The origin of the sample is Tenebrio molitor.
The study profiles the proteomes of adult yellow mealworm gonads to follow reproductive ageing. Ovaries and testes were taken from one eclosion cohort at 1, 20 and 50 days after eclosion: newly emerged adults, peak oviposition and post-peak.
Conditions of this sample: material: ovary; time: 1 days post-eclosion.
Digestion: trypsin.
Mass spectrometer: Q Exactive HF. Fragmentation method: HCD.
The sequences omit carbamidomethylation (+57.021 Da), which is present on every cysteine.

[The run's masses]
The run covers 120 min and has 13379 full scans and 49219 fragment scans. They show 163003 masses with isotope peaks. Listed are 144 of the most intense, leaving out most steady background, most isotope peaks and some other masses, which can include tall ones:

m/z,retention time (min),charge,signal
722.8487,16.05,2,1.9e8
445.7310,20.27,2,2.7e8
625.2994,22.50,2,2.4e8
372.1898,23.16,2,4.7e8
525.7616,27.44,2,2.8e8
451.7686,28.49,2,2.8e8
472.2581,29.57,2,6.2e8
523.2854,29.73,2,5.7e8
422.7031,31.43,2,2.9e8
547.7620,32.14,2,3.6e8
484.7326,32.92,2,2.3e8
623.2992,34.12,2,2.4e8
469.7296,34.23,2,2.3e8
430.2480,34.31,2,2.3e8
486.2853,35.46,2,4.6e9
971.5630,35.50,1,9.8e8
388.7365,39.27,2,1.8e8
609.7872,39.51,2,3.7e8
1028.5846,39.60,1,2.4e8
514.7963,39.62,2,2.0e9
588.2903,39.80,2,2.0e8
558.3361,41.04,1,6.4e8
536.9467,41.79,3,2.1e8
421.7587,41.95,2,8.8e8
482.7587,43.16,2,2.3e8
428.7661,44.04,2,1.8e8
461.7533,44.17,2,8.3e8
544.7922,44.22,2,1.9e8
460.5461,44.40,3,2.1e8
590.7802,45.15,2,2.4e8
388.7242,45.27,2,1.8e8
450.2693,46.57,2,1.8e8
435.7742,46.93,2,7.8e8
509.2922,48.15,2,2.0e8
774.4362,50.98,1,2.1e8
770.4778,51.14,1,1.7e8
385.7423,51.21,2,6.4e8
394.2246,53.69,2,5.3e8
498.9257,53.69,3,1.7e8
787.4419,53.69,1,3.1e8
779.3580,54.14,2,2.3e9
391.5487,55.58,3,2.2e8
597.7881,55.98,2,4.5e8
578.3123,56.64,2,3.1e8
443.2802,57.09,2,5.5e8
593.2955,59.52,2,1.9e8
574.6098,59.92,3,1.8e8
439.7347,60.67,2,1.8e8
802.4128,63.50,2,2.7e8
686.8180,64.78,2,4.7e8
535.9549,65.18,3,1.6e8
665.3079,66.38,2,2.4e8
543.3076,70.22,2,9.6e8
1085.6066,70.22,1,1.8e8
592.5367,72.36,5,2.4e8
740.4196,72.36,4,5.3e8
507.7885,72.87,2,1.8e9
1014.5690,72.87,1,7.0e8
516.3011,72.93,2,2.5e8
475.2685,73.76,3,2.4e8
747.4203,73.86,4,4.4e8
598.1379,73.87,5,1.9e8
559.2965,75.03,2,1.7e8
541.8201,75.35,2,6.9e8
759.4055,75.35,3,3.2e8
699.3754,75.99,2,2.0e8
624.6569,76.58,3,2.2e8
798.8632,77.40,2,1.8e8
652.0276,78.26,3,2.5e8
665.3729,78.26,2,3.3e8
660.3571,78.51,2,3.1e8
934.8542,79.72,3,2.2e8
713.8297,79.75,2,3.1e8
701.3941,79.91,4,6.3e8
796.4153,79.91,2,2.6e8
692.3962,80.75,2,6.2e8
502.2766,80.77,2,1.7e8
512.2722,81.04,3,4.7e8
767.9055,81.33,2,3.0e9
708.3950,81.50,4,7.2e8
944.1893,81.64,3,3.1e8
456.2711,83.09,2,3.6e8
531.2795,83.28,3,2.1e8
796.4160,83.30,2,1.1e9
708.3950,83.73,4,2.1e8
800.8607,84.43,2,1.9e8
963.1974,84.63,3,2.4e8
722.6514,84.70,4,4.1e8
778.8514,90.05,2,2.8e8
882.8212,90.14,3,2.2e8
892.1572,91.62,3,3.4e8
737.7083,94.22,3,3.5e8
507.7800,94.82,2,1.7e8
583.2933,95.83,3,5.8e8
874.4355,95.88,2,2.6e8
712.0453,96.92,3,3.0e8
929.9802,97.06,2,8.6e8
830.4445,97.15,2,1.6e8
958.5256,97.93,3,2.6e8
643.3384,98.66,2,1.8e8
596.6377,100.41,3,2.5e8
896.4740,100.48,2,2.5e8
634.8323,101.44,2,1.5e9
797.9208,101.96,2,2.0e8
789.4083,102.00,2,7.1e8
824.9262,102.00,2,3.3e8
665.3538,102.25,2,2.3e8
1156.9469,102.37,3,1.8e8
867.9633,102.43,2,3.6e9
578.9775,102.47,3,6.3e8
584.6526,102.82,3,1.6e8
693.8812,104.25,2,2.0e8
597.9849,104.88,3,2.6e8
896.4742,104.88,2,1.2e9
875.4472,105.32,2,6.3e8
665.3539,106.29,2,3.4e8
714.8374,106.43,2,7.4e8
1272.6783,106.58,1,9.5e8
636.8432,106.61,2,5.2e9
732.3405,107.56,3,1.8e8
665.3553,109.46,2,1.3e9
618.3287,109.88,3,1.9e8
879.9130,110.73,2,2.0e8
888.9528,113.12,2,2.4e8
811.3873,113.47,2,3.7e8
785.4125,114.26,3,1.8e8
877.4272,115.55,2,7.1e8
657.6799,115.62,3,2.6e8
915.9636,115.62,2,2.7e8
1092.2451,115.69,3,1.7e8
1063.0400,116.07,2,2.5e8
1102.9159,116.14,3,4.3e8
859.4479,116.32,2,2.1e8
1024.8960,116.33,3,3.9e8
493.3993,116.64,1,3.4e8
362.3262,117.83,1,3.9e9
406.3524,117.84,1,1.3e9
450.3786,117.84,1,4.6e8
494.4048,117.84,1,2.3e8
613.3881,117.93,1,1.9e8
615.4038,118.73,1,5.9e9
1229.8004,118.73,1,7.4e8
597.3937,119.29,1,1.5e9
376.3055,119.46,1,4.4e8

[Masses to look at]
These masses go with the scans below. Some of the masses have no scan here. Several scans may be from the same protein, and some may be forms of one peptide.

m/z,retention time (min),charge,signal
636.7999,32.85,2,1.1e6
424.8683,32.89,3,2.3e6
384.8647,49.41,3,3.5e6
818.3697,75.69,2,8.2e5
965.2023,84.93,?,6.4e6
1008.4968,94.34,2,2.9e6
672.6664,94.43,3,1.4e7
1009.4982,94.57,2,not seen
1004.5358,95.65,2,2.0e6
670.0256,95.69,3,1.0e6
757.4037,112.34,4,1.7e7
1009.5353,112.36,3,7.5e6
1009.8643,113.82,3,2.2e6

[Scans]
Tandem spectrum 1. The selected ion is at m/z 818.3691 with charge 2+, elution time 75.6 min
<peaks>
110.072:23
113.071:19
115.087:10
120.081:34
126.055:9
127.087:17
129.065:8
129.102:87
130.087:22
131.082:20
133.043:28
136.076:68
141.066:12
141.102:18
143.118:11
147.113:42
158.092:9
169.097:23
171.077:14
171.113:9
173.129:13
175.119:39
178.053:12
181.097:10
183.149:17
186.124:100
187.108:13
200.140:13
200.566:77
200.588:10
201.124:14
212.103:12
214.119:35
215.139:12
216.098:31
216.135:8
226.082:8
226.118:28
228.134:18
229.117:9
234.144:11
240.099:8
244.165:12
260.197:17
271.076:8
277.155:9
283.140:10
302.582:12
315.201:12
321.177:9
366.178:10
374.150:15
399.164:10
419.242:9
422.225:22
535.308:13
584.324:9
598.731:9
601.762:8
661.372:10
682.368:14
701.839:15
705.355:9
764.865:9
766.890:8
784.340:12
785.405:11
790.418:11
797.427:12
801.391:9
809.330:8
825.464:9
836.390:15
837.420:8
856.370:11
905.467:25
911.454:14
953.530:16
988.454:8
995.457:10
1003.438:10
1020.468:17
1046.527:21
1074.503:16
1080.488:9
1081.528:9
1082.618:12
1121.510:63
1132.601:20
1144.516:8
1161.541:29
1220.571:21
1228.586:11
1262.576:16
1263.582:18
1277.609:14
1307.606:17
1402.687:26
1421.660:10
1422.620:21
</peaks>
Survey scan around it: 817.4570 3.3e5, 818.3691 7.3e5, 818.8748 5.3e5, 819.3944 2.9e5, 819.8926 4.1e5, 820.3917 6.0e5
Proposed sequence: NVCTSYNDFLTSSK 0.99
Ions assigned:
120.081: imm F
129.102: y1-H2O
130.087: y1-NH3
133.043: imm C(cam)
136.076: imm Y
147.113: y1
186.124: a2
214.119: b2
216.135: y2-H2O
234.144: y2
321.177: y3
374.150: b3
422.225: y4
535.308: y5
682.368: y6
911.454: y8
1074.503: y9
1144.516: y10-NH3
1161.541: y10
1262.576: y11
1263.582: y11 M+1
1422.620: y12

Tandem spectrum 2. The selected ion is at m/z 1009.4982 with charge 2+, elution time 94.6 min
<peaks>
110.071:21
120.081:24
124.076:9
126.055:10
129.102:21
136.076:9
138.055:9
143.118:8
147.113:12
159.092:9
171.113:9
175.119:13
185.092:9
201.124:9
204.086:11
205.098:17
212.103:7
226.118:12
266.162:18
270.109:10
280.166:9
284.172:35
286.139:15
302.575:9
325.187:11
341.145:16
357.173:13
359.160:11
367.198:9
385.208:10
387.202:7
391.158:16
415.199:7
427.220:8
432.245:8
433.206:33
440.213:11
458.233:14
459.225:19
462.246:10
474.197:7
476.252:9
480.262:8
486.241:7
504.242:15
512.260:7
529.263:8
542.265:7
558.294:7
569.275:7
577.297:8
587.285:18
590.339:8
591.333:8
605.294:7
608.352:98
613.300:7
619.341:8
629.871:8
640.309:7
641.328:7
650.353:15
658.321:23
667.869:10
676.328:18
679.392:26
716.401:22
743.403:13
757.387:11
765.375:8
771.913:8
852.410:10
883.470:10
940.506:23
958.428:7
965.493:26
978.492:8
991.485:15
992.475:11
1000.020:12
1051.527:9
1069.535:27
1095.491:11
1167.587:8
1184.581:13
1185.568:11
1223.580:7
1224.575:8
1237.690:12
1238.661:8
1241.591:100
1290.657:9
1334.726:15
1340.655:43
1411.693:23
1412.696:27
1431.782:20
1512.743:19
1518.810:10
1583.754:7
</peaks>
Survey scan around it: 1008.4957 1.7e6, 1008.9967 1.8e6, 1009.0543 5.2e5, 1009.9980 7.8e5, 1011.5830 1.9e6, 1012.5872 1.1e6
Proposed sequence: FGLDATAVGDEGGFAPNIHK with an M+2 precursor 0.99
Ions assigned:
110.071: imm H
120.081: imm F
129.102: y1-H2O
143.118: internal GL-CO
147.113: y1
171.113: internal GL
205.098: b2
212.103: internal PN
266.162: y2-H2O
284.172: y2
286.139: internal GLD
325.187: internal PNI
391.158: internal EGGF
415.199: b4-H2O
433.206: b4
462.246: internal PNIH
476.252: a5
486.241: b5-H2O
504.242: b5
577.297: a6
587.285: b6-H2O
591.333: y5-NH3
605.294: b6
608.352: y5
658.321: b7-H2O
676.328: b7
679.392: y6
757.387: b8-H2O
883.470: y8
940.506: y9
1051.527: y10-H2O
1069.535: y10
1184.581: y11
1223.580: y12-H2O
1224.575: y12-NH3
1241.591: y12
1340.655: y13
1411.693: y14
1412.696: y14 M+1
1512.743: y15

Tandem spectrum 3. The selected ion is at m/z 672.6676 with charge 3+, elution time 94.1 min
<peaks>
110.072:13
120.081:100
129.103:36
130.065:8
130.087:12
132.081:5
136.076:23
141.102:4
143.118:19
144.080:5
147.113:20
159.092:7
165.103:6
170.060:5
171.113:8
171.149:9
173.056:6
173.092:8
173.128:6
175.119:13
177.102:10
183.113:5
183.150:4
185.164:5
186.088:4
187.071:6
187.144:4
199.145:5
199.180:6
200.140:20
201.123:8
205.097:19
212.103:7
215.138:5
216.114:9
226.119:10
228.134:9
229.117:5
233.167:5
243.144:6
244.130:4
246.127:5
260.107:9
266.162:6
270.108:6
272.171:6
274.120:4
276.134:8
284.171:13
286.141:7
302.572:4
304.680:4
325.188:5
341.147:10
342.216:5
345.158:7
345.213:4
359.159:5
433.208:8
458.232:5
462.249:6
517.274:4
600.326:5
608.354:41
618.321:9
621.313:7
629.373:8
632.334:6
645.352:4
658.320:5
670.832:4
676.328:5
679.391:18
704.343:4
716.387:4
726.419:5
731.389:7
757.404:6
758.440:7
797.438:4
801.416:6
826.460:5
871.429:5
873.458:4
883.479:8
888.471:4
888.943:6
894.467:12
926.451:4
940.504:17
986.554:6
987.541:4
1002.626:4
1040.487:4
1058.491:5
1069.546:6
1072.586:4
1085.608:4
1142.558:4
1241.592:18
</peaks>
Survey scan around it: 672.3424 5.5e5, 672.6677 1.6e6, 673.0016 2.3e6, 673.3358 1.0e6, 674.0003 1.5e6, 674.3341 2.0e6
Proposed sequence: FGLDATAVGDEGGFAPNIHK 0.99
Ions assigned:
110.072: imm H
120.081: imm F
129.103: y1-H2O
130.087: y1-NH3
147.113: y1
177.102: a2
205.097: b2
226.119: internal ATA-H2O
228.134: internal AVG
244.130: internal ATA
266.162: y2-H2O
276.134: internal GFA
284.171: y2
286.141: internal GLD
304.680: y5²⁺
325.188: internal PNI
359.159: internal DATA
433.208: b4
462.249: internal PNIH
608.354: y5
658.320: b7-H2O
670.832: y13²⁺
676.328: b7
679.391: y6
826.460: y7
883.479: y8
926.451: b19-H2O²⁺
940.504: y9
1058.491: b11-H2O
1069.546: y10
1241.592: y12

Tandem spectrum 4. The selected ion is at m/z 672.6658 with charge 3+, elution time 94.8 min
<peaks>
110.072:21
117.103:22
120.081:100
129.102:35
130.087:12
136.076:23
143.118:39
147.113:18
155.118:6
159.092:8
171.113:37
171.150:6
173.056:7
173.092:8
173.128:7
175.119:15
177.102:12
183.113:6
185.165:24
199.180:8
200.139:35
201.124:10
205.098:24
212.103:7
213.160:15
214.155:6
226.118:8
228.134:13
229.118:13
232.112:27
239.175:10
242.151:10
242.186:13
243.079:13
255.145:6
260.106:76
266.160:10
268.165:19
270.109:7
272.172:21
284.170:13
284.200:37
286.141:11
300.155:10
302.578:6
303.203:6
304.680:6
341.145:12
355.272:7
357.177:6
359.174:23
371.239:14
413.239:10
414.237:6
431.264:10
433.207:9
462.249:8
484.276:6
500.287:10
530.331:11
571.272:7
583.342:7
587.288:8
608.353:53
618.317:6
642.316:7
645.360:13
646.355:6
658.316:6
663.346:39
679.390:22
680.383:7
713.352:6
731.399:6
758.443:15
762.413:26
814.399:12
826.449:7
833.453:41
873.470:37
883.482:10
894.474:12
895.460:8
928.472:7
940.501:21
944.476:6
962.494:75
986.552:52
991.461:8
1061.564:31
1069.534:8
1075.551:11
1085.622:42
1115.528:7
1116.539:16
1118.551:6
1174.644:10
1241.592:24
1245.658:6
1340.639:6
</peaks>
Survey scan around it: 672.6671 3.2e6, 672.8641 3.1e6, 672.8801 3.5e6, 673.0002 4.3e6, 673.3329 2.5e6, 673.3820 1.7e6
Same precursor as scan 3. Shared peaks include that scan's y5, y5²⁺, y6, y7, y8, y9, y10 and y12.
Proposed sequence: FGLDATAVGDEGGFAPNIHK 0.99
Ions assigned:
110.072: imm H
120.081: imm F
129.102: y1-H2O
130.087: y1-NH3
147.113: y1
177.102: a2
205.098: b2
228.134: internal AVG
266.160: y2-H2O
284.170: y2
286.141: internal GLD
300.155: internal LDA
304.680: y5²⁺
357.177: internal GLDA
433.207: b4
462.249: internal PNIH
587.288: b6-H2O
608.353: y5
658.316: b7-H2O
679.390: y6
814.399: b9-H2O
826.449: y7
883.482: y8
940.501: y9
1069.534: y10
1241.592: y12

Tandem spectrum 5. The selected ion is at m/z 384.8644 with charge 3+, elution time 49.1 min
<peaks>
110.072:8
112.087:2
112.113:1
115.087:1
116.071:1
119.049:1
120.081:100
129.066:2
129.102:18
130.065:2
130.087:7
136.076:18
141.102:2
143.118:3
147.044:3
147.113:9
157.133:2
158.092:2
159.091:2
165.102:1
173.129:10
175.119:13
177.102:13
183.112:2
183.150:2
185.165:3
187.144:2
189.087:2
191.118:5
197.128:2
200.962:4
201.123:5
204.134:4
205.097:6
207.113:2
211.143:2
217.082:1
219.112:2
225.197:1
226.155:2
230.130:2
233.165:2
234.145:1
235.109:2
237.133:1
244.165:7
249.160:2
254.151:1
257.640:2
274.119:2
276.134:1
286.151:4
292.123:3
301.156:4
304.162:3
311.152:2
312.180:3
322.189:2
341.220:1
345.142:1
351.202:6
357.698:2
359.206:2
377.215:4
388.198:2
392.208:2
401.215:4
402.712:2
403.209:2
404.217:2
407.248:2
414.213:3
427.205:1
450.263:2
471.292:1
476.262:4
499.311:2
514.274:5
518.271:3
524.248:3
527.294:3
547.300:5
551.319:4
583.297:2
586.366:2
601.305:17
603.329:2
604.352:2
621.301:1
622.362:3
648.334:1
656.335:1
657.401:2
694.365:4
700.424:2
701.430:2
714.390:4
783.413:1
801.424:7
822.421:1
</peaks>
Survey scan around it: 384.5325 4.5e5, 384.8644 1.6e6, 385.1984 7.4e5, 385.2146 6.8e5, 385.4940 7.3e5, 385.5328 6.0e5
Proposed sequence: FGFSISHTTR 0.99
Ions assigned:
110.072: imm H
112.087: imm R-NH3
120.081: imm F
158.092: y1-NH3
173.129: internal SI-CO
175.119: y1
177.102: a2
183.112: internal SI-H2O
201.123: internal SI
205.097: b2
207.113: internal FS-CO
235.109: internal FS
257.640: y4²⁺
301.156: y5²⁺
357.698: y6²⁺
359.206: y3-H2O
377.215: y3
392.208: y7-H2O²⁺
401.215: y7²⁺
514.274: y4
583.297: y5-H2O
601.305: y5
621.301: b6-H2O
714.390: y6
783.413: y7-H2O
801.424: y7

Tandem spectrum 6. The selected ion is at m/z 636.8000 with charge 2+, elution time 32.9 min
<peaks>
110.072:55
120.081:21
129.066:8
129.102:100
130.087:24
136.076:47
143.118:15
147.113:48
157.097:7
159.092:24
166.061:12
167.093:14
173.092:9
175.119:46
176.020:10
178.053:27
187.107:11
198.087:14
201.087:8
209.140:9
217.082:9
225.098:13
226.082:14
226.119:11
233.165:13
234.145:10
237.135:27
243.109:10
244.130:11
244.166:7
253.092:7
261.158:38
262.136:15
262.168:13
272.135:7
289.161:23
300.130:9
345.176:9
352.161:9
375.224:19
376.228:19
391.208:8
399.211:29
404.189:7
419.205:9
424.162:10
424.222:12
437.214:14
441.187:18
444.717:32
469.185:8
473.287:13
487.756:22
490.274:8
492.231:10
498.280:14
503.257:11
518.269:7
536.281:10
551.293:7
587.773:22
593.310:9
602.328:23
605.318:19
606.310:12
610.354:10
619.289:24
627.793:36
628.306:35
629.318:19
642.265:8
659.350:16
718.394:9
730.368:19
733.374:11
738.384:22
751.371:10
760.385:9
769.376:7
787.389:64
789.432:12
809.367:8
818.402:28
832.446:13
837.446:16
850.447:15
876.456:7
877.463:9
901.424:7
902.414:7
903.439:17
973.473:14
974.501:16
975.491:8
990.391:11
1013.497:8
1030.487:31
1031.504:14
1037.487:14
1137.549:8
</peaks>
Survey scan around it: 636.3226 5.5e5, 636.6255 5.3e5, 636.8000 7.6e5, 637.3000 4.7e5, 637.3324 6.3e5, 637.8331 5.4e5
Proposed sequence: QNGWGTMVSHR 0.99
Ions assigned:
110.072: imm H
159.092: imm W
175.119: y1
225.098: b2-H2O
226.082: b2-NH3
243.109: b2
272.135: a3
300.130: b3
399.211: y3
469.185: b4-NH3
498.280: y4
627.793: precursor-H2O²⁺
629.318: y5
730.368: y6
769.376: y7-H2O
787.389: y7
973.473: y8
1030.487: y9
Looks chimeric with: KKAEDEAEQSAILEESK (3+, m/z 635.65): y1 147.113, y2 234.145, y4 492.231, y5 605.318, y6 718.394, y7 789.432, b8 901.424

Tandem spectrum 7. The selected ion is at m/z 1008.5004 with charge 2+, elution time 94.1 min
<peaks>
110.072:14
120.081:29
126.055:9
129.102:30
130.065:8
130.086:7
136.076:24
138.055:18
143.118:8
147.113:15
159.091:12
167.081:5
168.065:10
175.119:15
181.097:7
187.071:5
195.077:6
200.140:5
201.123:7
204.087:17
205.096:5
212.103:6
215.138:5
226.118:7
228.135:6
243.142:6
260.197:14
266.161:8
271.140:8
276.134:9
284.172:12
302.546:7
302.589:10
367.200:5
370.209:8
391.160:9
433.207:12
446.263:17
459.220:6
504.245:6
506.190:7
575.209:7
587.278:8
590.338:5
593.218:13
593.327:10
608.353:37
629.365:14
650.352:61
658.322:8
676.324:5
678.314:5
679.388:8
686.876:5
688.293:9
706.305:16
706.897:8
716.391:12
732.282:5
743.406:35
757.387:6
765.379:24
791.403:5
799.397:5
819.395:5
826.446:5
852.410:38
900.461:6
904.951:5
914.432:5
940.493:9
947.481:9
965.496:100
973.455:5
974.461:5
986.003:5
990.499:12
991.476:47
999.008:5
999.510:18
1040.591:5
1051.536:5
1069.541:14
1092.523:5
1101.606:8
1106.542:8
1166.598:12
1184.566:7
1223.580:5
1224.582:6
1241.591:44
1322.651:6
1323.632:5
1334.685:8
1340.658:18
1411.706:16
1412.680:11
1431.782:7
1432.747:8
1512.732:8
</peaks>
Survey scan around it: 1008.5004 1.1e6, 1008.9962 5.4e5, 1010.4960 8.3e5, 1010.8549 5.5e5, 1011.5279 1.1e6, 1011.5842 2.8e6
Same neutral mass as scan 3, in a different charge state and at about the same time. The peaks in common include scan 3's b7, y1, y2, y5, y6, y9, y10 and y12.
Proposed sequence: FGLDATAVGDEGGFAPNIHK 0.90
Ions assigned:
110.072: imm H
120.081: imm F
129.102: y1-H2O
130.086: y1-NH3
147.113: y1
205.096: b2
228.135: internal AVG
266.161: y2-H2O
276.134: internal GFA
284.172: y2
391.160: internal EGGF
433.207: b4
504.245: b5
587.278: b6-H2O
608.353: y5
658.322: b7-H2O
676.324: b7
679.388: y6
757.387: b8-H2O
940.493: y9
1051.536: y10-H2O
1069.541: y10
1184.566: y11
1223.580: y12-H2O
1224.582: y12-H2O M+1
1241.591: y12
1322.651: y13-H2O
1323.632: y13-NH3
1340.658: y13
1411.706: y14
1512.732: y15

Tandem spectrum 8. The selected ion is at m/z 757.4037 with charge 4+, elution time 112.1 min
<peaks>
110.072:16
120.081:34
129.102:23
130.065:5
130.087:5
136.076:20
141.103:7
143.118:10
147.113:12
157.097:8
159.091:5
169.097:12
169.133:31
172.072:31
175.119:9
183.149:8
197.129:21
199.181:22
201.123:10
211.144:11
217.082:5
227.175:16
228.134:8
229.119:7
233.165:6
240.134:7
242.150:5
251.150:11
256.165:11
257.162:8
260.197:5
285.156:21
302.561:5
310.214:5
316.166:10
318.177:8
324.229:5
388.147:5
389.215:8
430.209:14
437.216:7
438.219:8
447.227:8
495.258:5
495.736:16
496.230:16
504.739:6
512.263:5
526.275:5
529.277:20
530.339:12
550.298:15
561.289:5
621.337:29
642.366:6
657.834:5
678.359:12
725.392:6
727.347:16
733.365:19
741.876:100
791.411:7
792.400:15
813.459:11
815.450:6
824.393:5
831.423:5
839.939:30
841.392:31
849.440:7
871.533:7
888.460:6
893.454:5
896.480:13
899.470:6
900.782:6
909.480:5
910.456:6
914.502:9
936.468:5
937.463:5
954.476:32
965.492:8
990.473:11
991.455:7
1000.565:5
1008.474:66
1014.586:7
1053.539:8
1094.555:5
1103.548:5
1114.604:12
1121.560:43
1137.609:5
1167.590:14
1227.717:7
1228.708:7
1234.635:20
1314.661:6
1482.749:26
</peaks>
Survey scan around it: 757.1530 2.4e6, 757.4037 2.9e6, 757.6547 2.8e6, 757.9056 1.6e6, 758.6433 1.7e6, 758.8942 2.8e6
Proposed sequence: HLADLAGNTDIILPVPAFNVINGGSHAGNK with an M+1 precursor 0.99
Ions assigned:
110.072: imm H
120.081: imm F
129.102: y1-H2O
130.087: y1-NH3
141.103: internal PA-CO
147.113: y1
169.097: internal PA
169.133: internal PV-CO
172.072: internal GN
183.149: internal LP-CO
197.129: internal PV
199.181: internal II-CO
201.123: internal DL-CO
211.144: internal LP
217.082: internal TD
227.175: internal II
228.134: internal IN
229.119: internal DL
242.150: internal LAG
251.150: b2
285.156: internal ING
310.214: internal LPV
316.166: internal PAF
318.177: y3
324.229: internal ILP
388.147: internal GNTD
389.215: y4
430.209: internal PAFN
437.216: b4
438.219: b9-H2O²⁺
447.227: b9²⁺
495.736: b10-H2O²⁺
496.230: b10-NH3²⁺
504.739: b10²⁺
526.275: y5
529.277: internal PAFNV
550.298: b5
561.289: b11²⁺
621.337: b6
642.366: internal PAFNVI
657.834: y13²⁺
678.359: b7
727.347: y8
733.365: y15-NH3²⁺
741.876: y15²⁺
791.411: y16²⁺
792.400: b8
831.423: y17-NH3²⁺
839.939: y17²⁺
841.392: y9
893.454: b9
896.480: y18²⁺
936.468: y10-H2O
937.463: y10-H2O M+1
954.476: y10
990.473: b10-H2O
991.455: b10-NH3
1000.565: y20-H2O²⁺
1008.474: b10
1053.539: y11
1103.548: b11-H2O
1121.560: b11
1167.590: y12
1234.635: b12
1314.661: y13
1482.749: y15

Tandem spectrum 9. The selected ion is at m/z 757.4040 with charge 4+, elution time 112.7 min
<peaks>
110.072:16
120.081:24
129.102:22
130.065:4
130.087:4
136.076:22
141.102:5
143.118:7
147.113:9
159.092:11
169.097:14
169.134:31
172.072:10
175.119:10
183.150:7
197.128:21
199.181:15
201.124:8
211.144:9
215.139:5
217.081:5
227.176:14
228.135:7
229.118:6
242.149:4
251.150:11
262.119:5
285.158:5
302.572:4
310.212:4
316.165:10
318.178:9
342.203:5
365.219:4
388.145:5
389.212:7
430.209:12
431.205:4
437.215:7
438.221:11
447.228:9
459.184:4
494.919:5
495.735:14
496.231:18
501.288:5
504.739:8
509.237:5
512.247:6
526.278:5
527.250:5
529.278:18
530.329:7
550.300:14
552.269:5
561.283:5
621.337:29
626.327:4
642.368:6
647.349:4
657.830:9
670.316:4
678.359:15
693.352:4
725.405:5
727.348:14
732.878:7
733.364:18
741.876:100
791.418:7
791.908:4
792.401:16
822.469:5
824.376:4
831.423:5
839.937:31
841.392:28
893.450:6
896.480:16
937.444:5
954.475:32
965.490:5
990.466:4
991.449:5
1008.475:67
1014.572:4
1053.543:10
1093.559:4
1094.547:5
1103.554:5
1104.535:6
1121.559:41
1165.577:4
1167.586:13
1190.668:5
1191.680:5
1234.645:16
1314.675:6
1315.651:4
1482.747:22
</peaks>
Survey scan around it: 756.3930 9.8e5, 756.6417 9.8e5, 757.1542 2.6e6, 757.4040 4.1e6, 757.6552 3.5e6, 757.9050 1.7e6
Proposed sequence: HLADLAGNTDIILPVPAFNVINGGSHAGNK with an M+1 precursor 0.99
Ions assigned:
110.072: imm H
120.081: imm F
129.102: y1-H2O
130.087: y1-NH3
141.102: internal PA-CO
147.113: y1
169.097: internal PA
169.134: internal PV-CO
172.072: internal GN
183.150: internal LP-CO
197.128: internal PV
199.181: internal II-CO
201.124: internal DL-CO
211.144: internal LP
217.081: internal TD
227.176: internal II
228.135: internal IN
229.118: internal DL
242.149: internal LAG
251.150: b2
262.119: internal FN
285.158: internal ING
310.212: internal LPV
316.165: internal PAF
318.178: y3
342.203: internal DII
365.219: internal PVPA
388.145: internal GNTD
389.212: y4
430.209: internal PAFN
437.215: b4
438.221: b9-H2O²⁺
447.228: b9²⁺
494.919: y15³⁺
495.735: b10-H2O²⁺
496.231: b10-NH3²⁺
504.739: b10²⁺
526.278: y5
529.278: internal PAFNV
550.300: b5
561.283: b11²⁺
621.337: b6
626.327: internal PVPAFN
657.830: y13²⁺
678.359: b7
693.352: y14²⁺
727.348: y8
732.878: y15-H2O²⁺
733.364: y15-NH3²⁺
741.876: y15²⁺
791.418: y16²⁺
792.401: b8
831.423: y17-NH3²⁺
839.937: y17²⁺
841.392: y9
893.450: b9
896.480: y18²⁺
937.444: y10-NH3
954.475: y10
990.466: b10-H2O
991.449: b10-NH3
1008.475: b10
1053.543: y11
1093.559: a11
1103.554: b11-H2O
1104.535: b11-NH3
1121.559: b11
1167.586: y12
1234.645: b12
1482.747: y15

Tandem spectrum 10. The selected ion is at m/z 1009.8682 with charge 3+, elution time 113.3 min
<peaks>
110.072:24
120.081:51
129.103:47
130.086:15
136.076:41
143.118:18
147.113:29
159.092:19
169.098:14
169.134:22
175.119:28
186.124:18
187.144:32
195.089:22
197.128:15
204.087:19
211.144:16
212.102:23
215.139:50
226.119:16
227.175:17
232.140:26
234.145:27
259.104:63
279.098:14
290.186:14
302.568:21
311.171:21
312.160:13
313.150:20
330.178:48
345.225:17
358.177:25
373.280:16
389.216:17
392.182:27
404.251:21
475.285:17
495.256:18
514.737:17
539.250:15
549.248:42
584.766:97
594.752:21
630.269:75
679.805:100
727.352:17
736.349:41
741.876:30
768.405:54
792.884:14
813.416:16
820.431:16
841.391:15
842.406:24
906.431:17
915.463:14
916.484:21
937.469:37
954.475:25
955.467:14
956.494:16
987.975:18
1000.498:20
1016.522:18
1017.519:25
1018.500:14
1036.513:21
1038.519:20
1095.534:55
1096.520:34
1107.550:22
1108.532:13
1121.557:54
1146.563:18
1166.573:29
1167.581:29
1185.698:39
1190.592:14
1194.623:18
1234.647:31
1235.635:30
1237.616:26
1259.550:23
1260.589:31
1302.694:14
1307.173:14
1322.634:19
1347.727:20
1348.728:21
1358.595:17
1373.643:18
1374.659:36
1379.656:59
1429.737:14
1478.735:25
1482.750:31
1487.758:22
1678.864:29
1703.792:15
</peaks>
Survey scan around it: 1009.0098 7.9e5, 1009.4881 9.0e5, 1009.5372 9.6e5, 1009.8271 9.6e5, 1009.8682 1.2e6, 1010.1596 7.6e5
Proposed sequence: HLADLAGNTDIILPVPAFNVINGGSHAGNK with an M+2 precursor 0.90
Ions assigned:
110.072: imm H
120.081: imm F
129.103: y1-H2O
130.086: y1-NH3
147.113: y1
311.171: b6²⁺
389.216: y4
727.352: y8
741.876: y15²⁺
841.391: y9
954.475: y10
1036.513: y11-NH3
1121.557: b11
1167.581: y12
1194.623: y24-NH3²⁺
1234.647: b12
1347.727: b13
1348.728: b13 M+1
1482.750: y15
1678.864: y17

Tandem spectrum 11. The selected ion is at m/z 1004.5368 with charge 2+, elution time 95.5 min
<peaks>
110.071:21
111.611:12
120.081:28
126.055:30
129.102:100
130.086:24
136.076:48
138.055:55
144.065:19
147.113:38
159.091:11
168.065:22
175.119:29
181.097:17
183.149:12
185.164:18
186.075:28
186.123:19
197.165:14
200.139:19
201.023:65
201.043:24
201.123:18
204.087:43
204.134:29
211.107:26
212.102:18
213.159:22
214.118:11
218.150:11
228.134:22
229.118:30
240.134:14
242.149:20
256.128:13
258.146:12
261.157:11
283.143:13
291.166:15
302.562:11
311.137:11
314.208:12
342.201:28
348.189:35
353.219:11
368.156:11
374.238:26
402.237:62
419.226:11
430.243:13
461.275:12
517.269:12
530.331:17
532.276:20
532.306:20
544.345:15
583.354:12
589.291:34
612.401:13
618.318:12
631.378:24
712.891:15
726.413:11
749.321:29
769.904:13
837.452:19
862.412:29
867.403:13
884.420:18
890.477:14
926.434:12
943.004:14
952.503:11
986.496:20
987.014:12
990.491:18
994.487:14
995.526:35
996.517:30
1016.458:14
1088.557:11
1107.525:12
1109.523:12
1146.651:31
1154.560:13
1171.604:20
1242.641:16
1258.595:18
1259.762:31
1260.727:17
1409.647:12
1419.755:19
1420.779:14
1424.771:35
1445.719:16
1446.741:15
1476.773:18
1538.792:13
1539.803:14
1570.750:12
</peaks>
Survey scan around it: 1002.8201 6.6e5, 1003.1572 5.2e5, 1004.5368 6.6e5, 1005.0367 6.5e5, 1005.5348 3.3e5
Proposed sequence: (ac)-SVLQNPRPLVLCGPSGSGK 0.99
Ions assigned:
129.102: y1-H2O
130.086: y1-NH3
147.113: y1
186.123: y2-H2O
201.123: a2
204.134: y2
211.107: b2-H2O
229.118: b2
291.166: y3
314.208: a3
342.201: b3
348.189: y4
532.276: y6
589.291: y7
712.891: y14²⁺
749.321: y8
769.904: y15²⁺
837.452: b7
862.412: y9
890.477: y17²⁺
995.526: precursor-H2O²⁺
1146.651: b10
1171.604: y12
1259.762: b11
1419.755: b12
1424.771: y14
1476.773: b13
1538.792: y15
1539.803: y15 M+1

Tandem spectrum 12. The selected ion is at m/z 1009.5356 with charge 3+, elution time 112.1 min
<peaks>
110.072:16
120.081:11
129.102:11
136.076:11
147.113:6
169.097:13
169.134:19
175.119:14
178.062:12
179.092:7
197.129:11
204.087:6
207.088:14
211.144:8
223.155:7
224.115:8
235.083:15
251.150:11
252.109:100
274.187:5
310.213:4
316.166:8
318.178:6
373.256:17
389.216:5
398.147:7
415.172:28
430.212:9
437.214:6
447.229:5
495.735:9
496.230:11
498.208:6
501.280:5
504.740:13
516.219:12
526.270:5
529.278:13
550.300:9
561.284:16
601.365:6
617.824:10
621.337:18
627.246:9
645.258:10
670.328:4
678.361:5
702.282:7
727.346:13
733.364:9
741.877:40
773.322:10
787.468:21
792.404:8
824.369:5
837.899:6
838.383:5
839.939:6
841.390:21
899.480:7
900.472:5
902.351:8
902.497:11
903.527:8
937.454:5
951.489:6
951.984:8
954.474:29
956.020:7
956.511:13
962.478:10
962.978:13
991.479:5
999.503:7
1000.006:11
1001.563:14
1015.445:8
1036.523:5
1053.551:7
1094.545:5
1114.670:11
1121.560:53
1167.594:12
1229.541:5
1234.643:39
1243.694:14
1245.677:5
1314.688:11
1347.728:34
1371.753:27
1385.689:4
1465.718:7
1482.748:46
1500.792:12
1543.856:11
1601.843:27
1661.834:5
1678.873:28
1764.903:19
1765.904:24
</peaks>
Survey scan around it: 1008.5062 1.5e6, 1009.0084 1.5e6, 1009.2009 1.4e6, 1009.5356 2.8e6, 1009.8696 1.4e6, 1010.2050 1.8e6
Proposed sequence: HLADLAGNTDIILPVPAFNVINGGSHAGNK with an M+1 precursor 0.99
Ions assigned:
110.072: imm H
120.081: imm F
129.102: y1-H2O
147.113: y1
169.097: internal PA
169.134: internal PV-CO
197.129: internal PV
211.144: internal LP
223.155: a2
251.150: b2
310.213: internal LPV
316.166: internal PAF
318.178: y3
389.216: y4
430.212: internal PAFN
437.214: b4
447.229: b9²⁺
495.735: b10-H2O²⁺
496.230: b10-NH3²⁺
504.740: b10²⁺
526.270: y5
529.278: internal PAFNV
550.300: b5
561.284: b11²⁺
617.824: b12²⁺
621.337: b6
670.328: y7
678.361: b7
727.346: y8
733.364: y15-NH3²⁺
741.877: y15²⁺
792.404: b8
824.369: y9-NH3
839.939: y17²⁺
841.390: y9
937.454: y10-NH3
954.474: y10
1036.523: y11-NH3
1053.551: y11
1121.560: b11
1167.594: y12
1234.643: b12
1347.728: b13
1385.689: y14
1465.718: y15-NH3
1482.748: y15
1543.856: b15
1661.834: y17-NH3
1678.873: y17

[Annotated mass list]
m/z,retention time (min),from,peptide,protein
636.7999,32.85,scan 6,QNGWGTMVSHR,Enolase (A0A8J6HQE3)
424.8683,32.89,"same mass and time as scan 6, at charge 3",QNGWGTMVSHR,Enolase (A0A8J6HQE3)
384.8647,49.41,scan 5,FGFSISHTTR,guanylate kinase (A0A8J6HPQ5)
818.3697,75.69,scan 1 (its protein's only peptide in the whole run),NVCTSYNDFLTSSK,Uncharacterized protein (A0A8J6LCS7) (rests on one peptide)
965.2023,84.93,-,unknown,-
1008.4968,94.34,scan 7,FGLDATAVGDEGGFAPNIHK,Enolase (A0A8J6HQE3)
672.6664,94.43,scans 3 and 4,FGLDATAVGDEGGFAPNIHK,Enolase (A0A8J6HQE3)
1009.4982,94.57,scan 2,FGLDATAVGDEGGFAPNIHK with an M+2 precursor,Enolase (A0A8J6HQE3)
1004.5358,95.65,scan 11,(ac)-SVLQNPRPLVLCGPSGSGK,guanylate kinase (A0A8J6HPQ5)
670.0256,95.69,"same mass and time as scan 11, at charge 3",(ac)-SVLQNPRPLVLCGPSGSGK,guanylate kinase (A0A8J6HPQ5)
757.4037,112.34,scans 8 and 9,HLADLAGNTDIILPVPAFNVINGGSHAGNK with an M+1 precursor,Enolase (A0A8J6HQE3)
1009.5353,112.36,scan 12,HLADLAGNTDIILPVPAFNVINGGSHAGNK with an M+1 precursor,Enolase (A0A8J6HQE3)
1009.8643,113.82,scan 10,HLADLAGNTDIILPVPAFNVINGGSHAGNK with an M+2 precursor,Enolase (A0A8J6HQE3)

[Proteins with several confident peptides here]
- Scans 2, 3, 4, 6, 7, 8, 9, 10 and 12: 3 peptides of Enolase (GEV33_003894, A0A8J6HQE3). These scans cover residues 222-251, 289-308 and 452-462 of its 908 residues.
- Scans 5 and 11: 2 peptides of guanylate kinase (GEV33_003522, A0A8J6HPQ5). These scans cover residues 2-20 and 35-44 of its 196 residues.